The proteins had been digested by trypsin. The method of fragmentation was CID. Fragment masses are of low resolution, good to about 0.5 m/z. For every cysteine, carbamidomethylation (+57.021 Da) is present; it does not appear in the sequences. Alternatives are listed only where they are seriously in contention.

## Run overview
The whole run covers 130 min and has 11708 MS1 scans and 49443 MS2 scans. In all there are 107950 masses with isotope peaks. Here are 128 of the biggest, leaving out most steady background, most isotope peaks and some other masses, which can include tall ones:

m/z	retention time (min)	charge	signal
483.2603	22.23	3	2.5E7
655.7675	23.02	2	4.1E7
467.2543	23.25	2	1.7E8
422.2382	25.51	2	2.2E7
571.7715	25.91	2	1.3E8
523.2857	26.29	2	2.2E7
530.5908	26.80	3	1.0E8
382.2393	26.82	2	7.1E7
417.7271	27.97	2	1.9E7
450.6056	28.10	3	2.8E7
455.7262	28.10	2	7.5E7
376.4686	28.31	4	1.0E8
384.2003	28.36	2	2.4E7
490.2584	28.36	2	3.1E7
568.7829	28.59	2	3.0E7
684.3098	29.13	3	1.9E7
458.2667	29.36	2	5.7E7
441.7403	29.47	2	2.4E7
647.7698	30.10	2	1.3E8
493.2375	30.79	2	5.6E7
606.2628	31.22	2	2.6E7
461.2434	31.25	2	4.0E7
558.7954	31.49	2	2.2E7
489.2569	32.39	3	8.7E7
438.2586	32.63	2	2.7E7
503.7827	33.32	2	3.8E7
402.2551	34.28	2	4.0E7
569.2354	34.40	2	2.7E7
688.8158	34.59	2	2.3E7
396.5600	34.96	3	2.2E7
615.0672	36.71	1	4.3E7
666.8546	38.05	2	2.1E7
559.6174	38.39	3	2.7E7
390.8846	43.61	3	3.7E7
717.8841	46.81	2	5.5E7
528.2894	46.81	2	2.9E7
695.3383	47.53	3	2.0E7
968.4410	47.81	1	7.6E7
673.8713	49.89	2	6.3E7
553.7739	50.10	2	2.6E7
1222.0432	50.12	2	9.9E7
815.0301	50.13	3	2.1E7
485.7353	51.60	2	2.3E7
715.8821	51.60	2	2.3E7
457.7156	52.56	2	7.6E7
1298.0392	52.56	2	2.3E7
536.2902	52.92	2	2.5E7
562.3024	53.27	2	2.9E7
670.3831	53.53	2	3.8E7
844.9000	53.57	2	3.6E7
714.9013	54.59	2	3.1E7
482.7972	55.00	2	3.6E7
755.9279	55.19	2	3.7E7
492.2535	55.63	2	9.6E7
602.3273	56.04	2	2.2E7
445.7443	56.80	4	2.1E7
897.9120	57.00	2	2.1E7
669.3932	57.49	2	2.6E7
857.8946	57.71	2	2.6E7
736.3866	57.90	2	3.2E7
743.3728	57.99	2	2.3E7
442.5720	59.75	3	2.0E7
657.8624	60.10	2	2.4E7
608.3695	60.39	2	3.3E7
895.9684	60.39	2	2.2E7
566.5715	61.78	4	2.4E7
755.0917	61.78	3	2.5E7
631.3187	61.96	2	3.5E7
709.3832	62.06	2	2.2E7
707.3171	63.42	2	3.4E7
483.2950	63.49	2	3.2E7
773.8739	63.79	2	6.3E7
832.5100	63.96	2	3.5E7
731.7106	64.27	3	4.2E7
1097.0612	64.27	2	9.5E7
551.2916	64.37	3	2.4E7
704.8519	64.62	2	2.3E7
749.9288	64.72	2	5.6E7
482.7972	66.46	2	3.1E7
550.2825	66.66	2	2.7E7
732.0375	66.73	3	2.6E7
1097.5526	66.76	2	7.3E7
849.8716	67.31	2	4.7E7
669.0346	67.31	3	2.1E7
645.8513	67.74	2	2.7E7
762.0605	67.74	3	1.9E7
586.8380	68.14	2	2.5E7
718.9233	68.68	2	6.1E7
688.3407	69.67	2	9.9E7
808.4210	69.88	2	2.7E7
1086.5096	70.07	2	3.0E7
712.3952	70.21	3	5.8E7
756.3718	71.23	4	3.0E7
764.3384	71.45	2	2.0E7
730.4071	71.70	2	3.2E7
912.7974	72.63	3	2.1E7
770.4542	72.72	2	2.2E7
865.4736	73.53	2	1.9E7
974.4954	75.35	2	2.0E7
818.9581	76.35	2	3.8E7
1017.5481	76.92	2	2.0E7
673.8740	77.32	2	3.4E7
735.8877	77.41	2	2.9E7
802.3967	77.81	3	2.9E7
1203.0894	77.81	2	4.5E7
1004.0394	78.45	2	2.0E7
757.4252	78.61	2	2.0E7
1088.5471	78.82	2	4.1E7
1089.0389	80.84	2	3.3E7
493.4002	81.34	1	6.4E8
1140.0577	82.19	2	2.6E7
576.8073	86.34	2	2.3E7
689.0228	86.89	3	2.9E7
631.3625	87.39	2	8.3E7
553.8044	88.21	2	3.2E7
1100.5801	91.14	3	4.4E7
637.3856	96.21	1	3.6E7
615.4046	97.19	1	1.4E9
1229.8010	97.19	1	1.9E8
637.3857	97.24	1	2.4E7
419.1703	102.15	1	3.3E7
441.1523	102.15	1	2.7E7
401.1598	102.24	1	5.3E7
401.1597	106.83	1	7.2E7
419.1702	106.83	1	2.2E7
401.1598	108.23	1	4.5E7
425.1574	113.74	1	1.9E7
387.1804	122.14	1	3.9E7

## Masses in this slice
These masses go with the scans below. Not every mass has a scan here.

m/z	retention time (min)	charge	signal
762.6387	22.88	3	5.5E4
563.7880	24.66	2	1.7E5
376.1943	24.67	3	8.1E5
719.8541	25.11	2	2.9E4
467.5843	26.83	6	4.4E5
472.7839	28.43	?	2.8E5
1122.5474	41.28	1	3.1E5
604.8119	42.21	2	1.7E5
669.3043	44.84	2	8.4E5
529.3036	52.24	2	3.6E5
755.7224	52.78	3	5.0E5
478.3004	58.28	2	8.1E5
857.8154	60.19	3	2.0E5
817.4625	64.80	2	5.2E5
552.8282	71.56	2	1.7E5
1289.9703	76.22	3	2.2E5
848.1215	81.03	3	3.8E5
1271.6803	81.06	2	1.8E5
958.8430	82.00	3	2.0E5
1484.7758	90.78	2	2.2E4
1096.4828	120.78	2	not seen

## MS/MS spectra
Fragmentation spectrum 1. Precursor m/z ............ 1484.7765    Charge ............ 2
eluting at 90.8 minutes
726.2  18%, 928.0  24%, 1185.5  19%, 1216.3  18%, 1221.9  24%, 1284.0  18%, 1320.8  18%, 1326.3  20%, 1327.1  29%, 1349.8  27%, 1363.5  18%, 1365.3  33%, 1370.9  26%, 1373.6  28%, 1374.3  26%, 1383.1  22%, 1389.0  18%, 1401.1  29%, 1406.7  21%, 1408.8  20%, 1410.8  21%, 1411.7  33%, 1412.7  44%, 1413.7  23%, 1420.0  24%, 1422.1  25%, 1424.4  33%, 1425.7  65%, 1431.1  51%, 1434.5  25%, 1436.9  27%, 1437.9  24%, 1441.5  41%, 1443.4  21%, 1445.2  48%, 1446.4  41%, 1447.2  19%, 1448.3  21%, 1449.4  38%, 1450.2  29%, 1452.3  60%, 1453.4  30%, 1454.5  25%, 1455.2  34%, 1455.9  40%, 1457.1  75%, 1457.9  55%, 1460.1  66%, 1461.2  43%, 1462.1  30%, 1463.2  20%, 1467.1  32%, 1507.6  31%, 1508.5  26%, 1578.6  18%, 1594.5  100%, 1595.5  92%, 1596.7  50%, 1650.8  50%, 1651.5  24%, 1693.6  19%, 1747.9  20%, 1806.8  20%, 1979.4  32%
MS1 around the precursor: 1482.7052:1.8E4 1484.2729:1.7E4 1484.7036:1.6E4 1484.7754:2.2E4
Peak identities:
mz,ion
726.2,y6
1507.6,y13
1594.5,y14
1693.6,y15
1806.8,y16
1373.6,b14
1508.5,y13 13C
1595.5,y14 13C
Best match: ALSSAYMPIGAVLVSPEITEVIYSQSNK isolated at M+1 [possible]

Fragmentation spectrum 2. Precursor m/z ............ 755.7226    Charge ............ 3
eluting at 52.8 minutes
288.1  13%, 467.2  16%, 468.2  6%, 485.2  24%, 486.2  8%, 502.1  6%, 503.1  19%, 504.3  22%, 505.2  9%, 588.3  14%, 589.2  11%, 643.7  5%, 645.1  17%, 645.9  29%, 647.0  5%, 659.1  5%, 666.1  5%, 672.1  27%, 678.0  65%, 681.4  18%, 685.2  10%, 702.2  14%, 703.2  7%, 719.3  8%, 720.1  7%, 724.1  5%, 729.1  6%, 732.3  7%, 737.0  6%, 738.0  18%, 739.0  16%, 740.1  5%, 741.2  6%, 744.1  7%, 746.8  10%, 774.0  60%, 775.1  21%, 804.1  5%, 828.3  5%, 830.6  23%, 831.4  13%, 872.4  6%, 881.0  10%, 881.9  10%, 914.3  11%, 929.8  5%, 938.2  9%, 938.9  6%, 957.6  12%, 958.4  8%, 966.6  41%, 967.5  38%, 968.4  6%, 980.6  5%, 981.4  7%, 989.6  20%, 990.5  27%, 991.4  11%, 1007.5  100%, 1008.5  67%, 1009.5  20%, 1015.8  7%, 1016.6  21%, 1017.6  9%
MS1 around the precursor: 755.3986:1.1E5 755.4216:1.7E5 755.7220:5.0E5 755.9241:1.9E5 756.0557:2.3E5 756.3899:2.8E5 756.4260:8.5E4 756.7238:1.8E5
Peak identities:
mz,ion
288.1,y2
645.9,y11 2+
681.4,y12 2+
774.0,y14 2+
830.6,y15 2+
881.0,y16 2+
938.2,y17 2+
966.6,y18 2+
678.0,y19 3+
719.3,b7
989.6,b19 2+
588.3,y10 2+ or b6-H2O
Best match: AYVGNTIGQAN(deam)GVYDKPLDLR [probable]

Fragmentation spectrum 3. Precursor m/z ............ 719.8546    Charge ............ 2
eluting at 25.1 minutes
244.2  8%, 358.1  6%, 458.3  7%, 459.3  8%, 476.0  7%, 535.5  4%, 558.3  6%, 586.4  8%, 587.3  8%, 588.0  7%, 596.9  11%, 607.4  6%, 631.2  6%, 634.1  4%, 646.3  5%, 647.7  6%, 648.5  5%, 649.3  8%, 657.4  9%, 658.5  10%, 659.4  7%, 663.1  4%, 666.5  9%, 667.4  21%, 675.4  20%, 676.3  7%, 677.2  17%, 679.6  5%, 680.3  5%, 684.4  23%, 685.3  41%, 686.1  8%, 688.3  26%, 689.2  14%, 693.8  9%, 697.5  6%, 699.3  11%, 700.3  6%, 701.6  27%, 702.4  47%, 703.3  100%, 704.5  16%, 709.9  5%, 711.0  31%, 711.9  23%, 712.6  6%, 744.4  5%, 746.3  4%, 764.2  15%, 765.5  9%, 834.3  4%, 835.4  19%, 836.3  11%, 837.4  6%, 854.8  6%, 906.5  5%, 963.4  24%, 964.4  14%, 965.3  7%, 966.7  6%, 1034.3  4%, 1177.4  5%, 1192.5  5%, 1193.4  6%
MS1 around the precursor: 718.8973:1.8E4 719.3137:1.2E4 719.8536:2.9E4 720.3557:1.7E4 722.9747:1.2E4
Peak identities:
mz,ion
244.2,y2
358.1,y3
677.2,y6
764.2,y7
835.4,y8
963.4,y10
646.3,y14 2+
675.4,b8
746.3,y7-H2O
458.3,b5-H2O
586.4,b7-H2O
657.4,b8-H2O
744.4,b9-H2O
1177.4,b13-H2O
711.0,prec-H2O 2+
676.3,b8 13C
836.3,y8 13C
964.4,y10 13C
Best match: FIGSAGAASATM(ox)NPK [confident]

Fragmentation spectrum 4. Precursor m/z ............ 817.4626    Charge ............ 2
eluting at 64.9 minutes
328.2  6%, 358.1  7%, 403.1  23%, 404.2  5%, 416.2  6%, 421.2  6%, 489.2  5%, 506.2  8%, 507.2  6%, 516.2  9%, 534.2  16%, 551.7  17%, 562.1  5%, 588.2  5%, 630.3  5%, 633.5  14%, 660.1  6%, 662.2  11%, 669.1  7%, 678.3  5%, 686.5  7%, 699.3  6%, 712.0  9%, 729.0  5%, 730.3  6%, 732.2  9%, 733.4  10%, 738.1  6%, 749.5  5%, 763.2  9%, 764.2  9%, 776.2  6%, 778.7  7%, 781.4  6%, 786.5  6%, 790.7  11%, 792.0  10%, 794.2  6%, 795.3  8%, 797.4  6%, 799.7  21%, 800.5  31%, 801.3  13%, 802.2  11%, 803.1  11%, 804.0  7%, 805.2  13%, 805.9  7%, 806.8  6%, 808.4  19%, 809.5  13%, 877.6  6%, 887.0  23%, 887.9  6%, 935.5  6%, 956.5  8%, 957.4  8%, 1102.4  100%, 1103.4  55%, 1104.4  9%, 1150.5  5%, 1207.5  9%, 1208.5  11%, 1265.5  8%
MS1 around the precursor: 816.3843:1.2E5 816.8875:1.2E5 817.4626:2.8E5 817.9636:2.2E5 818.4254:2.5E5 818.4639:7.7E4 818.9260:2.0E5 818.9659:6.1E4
Peak identities:
mz,ion
416.2,y4
630.3,y6
935.5,y9
1207.5,y13
328.2,b3
699.3,b8
808.4,prec-H2O 2+
Best match: VIDVGGGTGFTTLGIVK [probable]

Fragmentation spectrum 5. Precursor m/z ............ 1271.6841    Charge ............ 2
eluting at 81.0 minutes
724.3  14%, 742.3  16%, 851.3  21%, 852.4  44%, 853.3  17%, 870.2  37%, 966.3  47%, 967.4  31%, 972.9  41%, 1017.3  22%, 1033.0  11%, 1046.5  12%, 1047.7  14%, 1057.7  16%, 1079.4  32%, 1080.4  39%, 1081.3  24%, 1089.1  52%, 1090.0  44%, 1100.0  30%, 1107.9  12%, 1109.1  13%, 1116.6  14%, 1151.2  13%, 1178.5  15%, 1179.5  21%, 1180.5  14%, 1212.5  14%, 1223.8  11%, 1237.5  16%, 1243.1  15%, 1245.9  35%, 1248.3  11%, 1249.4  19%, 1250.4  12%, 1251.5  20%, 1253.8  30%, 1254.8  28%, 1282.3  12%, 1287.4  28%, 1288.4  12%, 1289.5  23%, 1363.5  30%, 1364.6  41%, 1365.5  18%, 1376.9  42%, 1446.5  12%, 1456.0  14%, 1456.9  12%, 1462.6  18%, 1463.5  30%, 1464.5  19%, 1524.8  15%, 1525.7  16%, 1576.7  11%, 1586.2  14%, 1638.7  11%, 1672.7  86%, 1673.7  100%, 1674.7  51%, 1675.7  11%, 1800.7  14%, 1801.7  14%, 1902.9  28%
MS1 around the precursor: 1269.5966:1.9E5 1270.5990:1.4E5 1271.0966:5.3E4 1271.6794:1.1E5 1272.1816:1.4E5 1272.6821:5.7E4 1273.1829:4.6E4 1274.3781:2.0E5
Peak identities:
mz,ion
851.3,y7
966.3,y8
1079.4,y9
1178.5,y10
1249.4,y11
1363.5,y12
1462.6,y13
1672.7,y15
1800.7,y16
1151.2,y21 2+
742.3,b8
870.2,b9
1080.4,b11
1179.5,b12
1364.6,b14
1463.5,b15
1576.7,b16
724.3,b8-H2O
852.4,b9-H2O
1446.5,b15-NH3
1673.7,b17-H2O
1081.3,b11 13C
1180.5,b12 13C
1250.4,y11 13C
1365.5,b14 13C
1464.5,b15 13C
1674.7,b17-H2O 13C
1801.7,y16 13C
Best match: AAVSALQTQPIVNAVIDGDDIIYR [confident]

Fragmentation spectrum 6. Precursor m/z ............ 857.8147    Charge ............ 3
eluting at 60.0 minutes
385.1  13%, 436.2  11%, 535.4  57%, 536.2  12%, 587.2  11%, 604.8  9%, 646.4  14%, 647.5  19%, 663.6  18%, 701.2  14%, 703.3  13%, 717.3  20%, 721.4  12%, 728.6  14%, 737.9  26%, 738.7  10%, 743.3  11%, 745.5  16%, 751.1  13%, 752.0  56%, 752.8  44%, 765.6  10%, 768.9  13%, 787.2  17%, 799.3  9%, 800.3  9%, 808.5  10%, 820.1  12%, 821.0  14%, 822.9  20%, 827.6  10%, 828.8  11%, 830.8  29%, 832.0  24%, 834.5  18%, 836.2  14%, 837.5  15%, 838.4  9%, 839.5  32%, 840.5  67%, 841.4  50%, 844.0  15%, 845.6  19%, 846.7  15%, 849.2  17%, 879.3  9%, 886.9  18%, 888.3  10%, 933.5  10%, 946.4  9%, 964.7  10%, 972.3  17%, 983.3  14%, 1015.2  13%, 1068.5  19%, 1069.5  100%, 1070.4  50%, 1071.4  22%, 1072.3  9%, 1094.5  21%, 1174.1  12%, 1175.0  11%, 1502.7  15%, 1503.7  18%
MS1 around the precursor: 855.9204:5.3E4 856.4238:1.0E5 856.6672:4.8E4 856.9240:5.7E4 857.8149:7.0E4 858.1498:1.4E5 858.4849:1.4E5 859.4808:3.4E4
Peak identities:
mz,ion
385.1,y3
587.2,y5
701.2,y6
972.3,y9
1069.5,y10
535.4,y10 2+
886.9,y18 2+
1068.5,y22 2+
1174.1,y24 2+
436.2,b4
646.4,b6
703.3,b7
1502.7,b16
752.0,b16 2+
1094.5,b23 2+
1070.4,y10 13C
1503.7,b16 13C
Best match: PKPIPIGPPPPPSGGLPGTLNSDLPR [confident]

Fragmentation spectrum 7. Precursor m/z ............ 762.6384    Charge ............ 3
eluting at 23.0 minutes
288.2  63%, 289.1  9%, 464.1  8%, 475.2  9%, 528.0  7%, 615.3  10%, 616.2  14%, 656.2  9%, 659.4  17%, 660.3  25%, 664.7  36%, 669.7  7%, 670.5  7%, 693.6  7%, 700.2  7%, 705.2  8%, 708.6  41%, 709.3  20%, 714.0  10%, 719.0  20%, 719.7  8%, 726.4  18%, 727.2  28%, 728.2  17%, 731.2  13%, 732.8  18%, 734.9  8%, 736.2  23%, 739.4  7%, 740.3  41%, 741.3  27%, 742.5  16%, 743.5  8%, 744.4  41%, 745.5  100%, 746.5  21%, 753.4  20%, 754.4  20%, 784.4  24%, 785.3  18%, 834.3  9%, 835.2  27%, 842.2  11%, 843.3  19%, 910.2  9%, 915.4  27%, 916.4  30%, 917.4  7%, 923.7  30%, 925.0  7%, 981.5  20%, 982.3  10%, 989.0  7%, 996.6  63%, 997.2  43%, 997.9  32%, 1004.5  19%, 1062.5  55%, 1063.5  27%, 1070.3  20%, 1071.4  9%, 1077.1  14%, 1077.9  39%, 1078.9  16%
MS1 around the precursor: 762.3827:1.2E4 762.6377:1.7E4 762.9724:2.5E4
Peak identities: -
Best match: no peptide assigned

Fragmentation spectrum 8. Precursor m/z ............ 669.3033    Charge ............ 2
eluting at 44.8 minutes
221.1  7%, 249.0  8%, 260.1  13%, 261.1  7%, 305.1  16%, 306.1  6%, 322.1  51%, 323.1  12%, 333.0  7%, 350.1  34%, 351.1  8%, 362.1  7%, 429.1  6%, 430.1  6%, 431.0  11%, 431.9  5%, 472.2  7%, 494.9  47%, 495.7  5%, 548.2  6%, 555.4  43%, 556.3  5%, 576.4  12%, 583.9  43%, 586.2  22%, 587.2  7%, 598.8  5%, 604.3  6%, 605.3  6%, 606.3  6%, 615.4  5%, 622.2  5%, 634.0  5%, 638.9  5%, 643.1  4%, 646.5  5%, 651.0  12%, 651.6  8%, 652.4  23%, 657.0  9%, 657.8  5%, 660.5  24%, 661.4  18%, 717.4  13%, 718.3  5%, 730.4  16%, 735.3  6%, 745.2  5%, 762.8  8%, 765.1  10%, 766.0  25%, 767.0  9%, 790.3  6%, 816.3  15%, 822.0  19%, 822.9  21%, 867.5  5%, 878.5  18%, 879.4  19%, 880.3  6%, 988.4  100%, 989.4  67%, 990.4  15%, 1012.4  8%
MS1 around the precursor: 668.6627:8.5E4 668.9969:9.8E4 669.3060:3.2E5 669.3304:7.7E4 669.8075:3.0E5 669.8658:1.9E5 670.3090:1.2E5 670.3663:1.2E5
Peak identities:
mz,ion
988.4,y9
494.9,y9 2+
576.4,y10 2+
350.1,b2
429.1,b3-H2O
643.1,b5-H2O
322.1,a2
660.5,prec-H2O 2+
351.1,b2 13C
989.4,y9 13C
Best match: WYPTLEDGDNK [likely]

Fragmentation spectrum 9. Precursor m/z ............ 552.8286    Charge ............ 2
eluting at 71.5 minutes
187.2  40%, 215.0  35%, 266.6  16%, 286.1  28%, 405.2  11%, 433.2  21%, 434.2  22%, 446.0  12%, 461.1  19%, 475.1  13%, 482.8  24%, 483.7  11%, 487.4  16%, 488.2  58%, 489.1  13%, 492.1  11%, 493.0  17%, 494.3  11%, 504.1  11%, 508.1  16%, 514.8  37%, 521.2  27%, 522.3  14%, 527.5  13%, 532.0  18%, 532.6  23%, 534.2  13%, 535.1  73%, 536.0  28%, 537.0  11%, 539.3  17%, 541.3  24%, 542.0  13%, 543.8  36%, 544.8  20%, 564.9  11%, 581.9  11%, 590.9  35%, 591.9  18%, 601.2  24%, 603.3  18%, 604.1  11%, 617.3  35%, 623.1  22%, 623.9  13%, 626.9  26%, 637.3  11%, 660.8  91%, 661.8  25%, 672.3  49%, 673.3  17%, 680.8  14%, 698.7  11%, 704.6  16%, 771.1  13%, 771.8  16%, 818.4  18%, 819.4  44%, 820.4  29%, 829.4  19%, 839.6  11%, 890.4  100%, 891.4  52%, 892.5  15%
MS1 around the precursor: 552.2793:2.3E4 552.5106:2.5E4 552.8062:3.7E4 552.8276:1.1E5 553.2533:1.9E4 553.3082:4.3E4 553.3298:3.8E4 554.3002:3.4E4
Peak identities:
mz,ion
488.2,y4
601.2,y5
672.3,y6
819.4,y7
890.4,y8
215.0,b2
286.1,b3
433.2,b4
617.3,b6
187.2,a2
405.2,a4
543.8,prec-H2O 2+
489.1,y4 13C
673.3,y6 13C
820.4,y7 13C
891.4,y8 13C
Best match: TLAFAIPMLK [confident]

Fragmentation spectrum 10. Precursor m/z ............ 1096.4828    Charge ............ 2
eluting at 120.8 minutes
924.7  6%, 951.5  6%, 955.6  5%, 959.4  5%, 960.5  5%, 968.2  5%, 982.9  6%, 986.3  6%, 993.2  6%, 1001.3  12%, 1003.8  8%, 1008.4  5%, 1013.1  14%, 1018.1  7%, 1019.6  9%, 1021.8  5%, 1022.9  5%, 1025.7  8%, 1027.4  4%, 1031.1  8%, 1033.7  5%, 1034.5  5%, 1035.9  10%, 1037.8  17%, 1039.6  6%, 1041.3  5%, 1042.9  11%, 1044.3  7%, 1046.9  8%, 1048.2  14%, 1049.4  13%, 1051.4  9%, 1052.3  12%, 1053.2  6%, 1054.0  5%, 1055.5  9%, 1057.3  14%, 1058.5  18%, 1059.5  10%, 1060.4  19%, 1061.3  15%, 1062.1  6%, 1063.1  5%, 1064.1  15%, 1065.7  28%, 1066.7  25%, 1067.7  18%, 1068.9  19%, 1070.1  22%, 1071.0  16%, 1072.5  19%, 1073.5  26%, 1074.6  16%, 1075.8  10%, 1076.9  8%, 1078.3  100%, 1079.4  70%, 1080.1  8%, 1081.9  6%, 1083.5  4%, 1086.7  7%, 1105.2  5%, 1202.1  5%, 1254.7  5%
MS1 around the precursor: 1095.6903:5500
Peak identities: -
Best match: no peptide assigned

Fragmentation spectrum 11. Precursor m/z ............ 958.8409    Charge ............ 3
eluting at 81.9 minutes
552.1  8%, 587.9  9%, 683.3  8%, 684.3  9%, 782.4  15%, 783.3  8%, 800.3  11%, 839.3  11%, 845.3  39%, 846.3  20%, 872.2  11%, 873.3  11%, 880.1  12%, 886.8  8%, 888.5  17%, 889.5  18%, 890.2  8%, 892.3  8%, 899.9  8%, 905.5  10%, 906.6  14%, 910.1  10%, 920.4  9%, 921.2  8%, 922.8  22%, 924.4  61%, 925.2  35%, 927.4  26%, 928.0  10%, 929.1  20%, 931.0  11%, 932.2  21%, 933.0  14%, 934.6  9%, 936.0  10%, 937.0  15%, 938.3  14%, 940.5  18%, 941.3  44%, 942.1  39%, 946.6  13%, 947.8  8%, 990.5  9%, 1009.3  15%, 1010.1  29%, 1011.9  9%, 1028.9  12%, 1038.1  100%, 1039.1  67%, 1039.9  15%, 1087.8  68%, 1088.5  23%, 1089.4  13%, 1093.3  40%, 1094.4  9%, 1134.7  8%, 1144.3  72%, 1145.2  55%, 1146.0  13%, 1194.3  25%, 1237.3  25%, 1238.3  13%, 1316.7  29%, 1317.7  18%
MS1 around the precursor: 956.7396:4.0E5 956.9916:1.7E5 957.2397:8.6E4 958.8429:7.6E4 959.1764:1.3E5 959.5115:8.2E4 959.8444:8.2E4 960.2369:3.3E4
Peak identities:
mz,ion
845.3,y15 2+
924.4,y17 2+
1038.1,y20 2+
1087.8,y21 2+
1144.3,y22 2+
1237.3,y24 2+
800.3,b8
683.3,b7-H2O
782.4,b8-H2O
892.3,b19-H2O 2+
783.3,b8-H2O 13C
Best match: GWGTSVIVGVAASGQEISTRPFQ(deam)LVTGR [possible]; else GWGTSVIVGVAASGQ(deam)EISTRPFQLVTGR [unlikely]

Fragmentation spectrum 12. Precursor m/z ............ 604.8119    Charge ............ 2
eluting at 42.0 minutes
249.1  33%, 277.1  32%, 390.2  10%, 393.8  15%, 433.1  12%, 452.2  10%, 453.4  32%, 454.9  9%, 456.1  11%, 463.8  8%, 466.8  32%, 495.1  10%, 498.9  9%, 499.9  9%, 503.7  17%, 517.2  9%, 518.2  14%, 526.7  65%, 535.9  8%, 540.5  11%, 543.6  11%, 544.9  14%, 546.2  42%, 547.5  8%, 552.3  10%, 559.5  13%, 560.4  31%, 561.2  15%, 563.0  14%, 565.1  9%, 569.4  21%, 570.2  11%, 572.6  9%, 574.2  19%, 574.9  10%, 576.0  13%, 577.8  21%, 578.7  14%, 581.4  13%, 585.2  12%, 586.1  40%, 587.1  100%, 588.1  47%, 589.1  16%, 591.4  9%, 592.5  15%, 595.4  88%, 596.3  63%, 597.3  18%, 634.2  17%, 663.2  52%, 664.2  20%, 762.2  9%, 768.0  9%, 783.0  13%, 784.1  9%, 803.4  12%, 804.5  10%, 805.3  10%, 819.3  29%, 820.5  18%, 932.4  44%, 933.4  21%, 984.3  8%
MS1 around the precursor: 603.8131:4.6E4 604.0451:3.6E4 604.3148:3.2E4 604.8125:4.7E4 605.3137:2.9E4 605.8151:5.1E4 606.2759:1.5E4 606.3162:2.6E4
Peak identities:
mz,ion
433.1,y3
663.2,y5
762.2,y6
819.3,y7
932.4,y8
466.8,y8 2+
277.1,b2
390.2,b3
546.2,b5
249.1,a2
595.4,prec-H2O 2+
664.2,y5 13C
933.4,y8 13C
Best match: YLLGVTEEER [confident]

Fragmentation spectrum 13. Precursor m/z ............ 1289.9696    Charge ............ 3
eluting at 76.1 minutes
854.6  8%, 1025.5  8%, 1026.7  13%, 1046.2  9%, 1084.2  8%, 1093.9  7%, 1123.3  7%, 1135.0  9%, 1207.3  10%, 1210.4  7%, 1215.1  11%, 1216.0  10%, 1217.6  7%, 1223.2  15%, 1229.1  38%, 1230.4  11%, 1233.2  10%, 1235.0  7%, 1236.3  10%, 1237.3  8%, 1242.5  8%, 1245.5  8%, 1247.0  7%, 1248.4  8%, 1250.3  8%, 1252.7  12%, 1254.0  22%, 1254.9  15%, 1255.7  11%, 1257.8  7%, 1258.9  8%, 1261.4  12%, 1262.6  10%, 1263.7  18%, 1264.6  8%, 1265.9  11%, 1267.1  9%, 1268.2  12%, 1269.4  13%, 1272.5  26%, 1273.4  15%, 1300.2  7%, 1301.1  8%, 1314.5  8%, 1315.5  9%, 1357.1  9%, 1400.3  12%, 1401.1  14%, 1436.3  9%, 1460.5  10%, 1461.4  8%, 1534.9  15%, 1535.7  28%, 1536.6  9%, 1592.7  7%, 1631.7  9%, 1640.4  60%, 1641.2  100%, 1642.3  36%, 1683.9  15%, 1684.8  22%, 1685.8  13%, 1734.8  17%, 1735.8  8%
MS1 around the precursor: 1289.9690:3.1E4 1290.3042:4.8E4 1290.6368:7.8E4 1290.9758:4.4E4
Peak identities:
mz,ion
1217.6,y11
1314.5,y12
854.6,y15 2+
1026.7,y19 2+
1084.2,y20 2+
1215.1,y22 2+
1300.2,y24 2+
1357.1,y25 2+
1400.3,y26 2+
1534.9,y29 2+
1640.4,y31 2+
1093.9,y31 3+
1734.8,y33 2+
1229.1,y35 3+
1025.5,y9-H2O
1684.8,b17-NH3
1252.7,b13-NH3 or y36 3+
1683.9,y32 2+ or b17-H2O
1685.8,b17-NH3 13C
Best match: IASETSPNPTASIGLYVDSGSIYETPSSFGATHLLER [probable]

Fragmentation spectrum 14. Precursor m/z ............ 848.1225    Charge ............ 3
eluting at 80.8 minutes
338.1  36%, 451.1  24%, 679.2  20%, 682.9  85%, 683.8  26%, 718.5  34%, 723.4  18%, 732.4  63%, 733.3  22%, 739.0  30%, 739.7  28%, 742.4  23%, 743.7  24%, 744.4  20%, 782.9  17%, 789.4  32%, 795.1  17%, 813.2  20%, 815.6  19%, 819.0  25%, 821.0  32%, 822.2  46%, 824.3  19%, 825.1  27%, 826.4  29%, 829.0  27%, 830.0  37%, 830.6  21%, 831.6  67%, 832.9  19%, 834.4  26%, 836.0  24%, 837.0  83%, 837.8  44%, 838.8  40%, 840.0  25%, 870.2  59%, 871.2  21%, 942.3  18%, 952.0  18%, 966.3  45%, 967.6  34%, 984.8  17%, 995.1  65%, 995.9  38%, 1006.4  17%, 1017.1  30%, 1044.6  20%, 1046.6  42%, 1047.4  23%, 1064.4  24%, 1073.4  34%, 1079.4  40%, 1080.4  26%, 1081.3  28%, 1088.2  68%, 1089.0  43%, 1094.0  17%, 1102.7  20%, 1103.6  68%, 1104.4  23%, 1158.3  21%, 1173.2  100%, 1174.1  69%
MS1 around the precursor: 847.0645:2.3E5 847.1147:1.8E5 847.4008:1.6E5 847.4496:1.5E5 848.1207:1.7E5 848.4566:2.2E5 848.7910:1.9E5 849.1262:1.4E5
The same neutral mass as scan 5, at another charge and at about the same time. Recurring here: scan 5's b8, y8 and y9.
Peak identities:
mz,ion
338.1,y2
451.1,y3
679.2,y5
966.3,y8
1079.4,y9
837.0,y15 2+
742.4,b8
682.9,b14 2+
789.4,b16 2+
1046.6,b21 2+
1094.0,b22-H2O 2+
1080.4,y9 13C
Best match: AAVSALQTQPIVNAVIDGDDIIYR [probable]

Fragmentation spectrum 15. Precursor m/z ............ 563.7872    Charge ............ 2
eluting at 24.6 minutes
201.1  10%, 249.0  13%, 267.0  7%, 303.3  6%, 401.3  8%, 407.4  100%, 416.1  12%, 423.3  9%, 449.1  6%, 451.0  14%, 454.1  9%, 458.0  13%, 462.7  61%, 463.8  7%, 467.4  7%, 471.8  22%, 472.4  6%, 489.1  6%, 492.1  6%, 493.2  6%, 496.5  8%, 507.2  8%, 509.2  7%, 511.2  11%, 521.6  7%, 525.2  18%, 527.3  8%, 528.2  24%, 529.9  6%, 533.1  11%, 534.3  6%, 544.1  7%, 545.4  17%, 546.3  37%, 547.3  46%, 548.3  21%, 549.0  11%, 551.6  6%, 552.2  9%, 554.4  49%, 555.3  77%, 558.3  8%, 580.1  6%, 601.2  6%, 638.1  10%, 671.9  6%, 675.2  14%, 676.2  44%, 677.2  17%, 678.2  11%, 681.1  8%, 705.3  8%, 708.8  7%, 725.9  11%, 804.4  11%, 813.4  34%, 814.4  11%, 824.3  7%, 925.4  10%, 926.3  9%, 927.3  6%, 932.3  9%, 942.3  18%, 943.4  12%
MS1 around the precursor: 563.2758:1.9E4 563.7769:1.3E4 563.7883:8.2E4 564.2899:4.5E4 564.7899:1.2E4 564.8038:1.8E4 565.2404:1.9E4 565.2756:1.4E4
Peak identities:
mz,ion
416.1,y3
547.3,y4
676.2,y5
813.4,y6
407.4,y6 2+
942.3,y7
471.8,y7 2+
528.2,y8 2+
451.0,b4
580.1,b5
824.3,b7
925.4,y7-NH3
462.7,y7-H2O 2+
552.2,a5
554.4,prec-H2O 2+
548.3,y4 13C
677.2,y5 13C
814.4,y6 13C
943.4,y7 13C
Best match: ALEHEMLQR [confident]

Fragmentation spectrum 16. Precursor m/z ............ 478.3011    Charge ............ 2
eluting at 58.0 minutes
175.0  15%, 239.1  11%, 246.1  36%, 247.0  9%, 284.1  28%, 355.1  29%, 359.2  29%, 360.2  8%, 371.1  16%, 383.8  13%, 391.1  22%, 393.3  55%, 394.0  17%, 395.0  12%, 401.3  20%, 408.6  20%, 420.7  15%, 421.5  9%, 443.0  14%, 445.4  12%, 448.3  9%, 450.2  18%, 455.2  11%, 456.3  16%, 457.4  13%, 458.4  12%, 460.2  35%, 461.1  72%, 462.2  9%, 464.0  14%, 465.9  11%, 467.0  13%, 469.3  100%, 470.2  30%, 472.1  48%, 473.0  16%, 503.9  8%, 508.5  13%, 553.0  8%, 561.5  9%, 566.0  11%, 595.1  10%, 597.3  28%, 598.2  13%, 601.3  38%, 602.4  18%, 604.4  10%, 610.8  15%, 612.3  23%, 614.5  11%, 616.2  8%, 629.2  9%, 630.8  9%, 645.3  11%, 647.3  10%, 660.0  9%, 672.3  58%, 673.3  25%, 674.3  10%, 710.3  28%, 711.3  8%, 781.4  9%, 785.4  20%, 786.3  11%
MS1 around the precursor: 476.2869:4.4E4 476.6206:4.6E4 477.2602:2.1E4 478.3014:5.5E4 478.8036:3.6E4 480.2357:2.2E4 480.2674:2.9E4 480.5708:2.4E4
Peak identities:
mz,ion
175.0,y1
246.1,y2
359.2,y3
472.1,y4
601.3,y5
672.3,y6
785.4,y7
393.3,y7 2+
284.1,b3
597.3,b6
710.3,b7
781.4,b8
455.2,y4-NH3
469.3,prec-H2O 2+
360.2,y3 13C
473.0,y4 13C
598.2,b6 13C
602.4,y5 13C
673.3,y6 13C
711.3,b7 13C
786.3,y7 13C
Best match: GLIAEIIAR [confident]

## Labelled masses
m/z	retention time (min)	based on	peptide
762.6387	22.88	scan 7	unknown
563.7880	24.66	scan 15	ALEHEMLQR
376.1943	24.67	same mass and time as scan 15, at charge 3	ALEHEMLQR
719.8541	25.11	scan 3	FIGSAGAASATM(ox)NPK
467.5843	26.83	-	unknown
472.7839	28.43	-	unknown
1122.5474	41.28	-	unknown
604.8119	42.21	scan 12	YLLGVTEEER
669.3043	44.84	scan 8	WYPTLEDGDNK (uncertain)
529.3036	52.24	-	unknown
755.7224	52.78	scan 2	AYVGNTIGQAN(deam)GVYDKPLDLR
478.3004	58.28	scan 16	GLIAEIIAR
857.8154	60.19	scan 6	PKPIPIGPPPPPSGGLPGTLNSDLPR
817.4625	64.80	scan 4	VIDVGGGTGFTTLGIVK
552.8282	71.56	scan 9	TLAFAIPMLK
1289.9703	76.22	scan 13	IASETSPNPTASIGLYVDSGSIYETPSSFGATHLLER
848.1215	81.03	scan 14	AAVSALQTQPIVNAVIDGDDIIYR
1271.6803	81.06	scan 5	AAVSALQTQPIVNAVIDGDDIIYR
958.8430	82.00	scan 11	GWGTSVIVGVAASGQEISTRPFQ(deam)LVTGR (only a guess)
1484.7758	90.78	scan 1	ALSSAYMPIGAVLVSPEITEVIYSQSNK isolated at M+1 (uncertain)
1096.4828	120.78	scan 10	unknown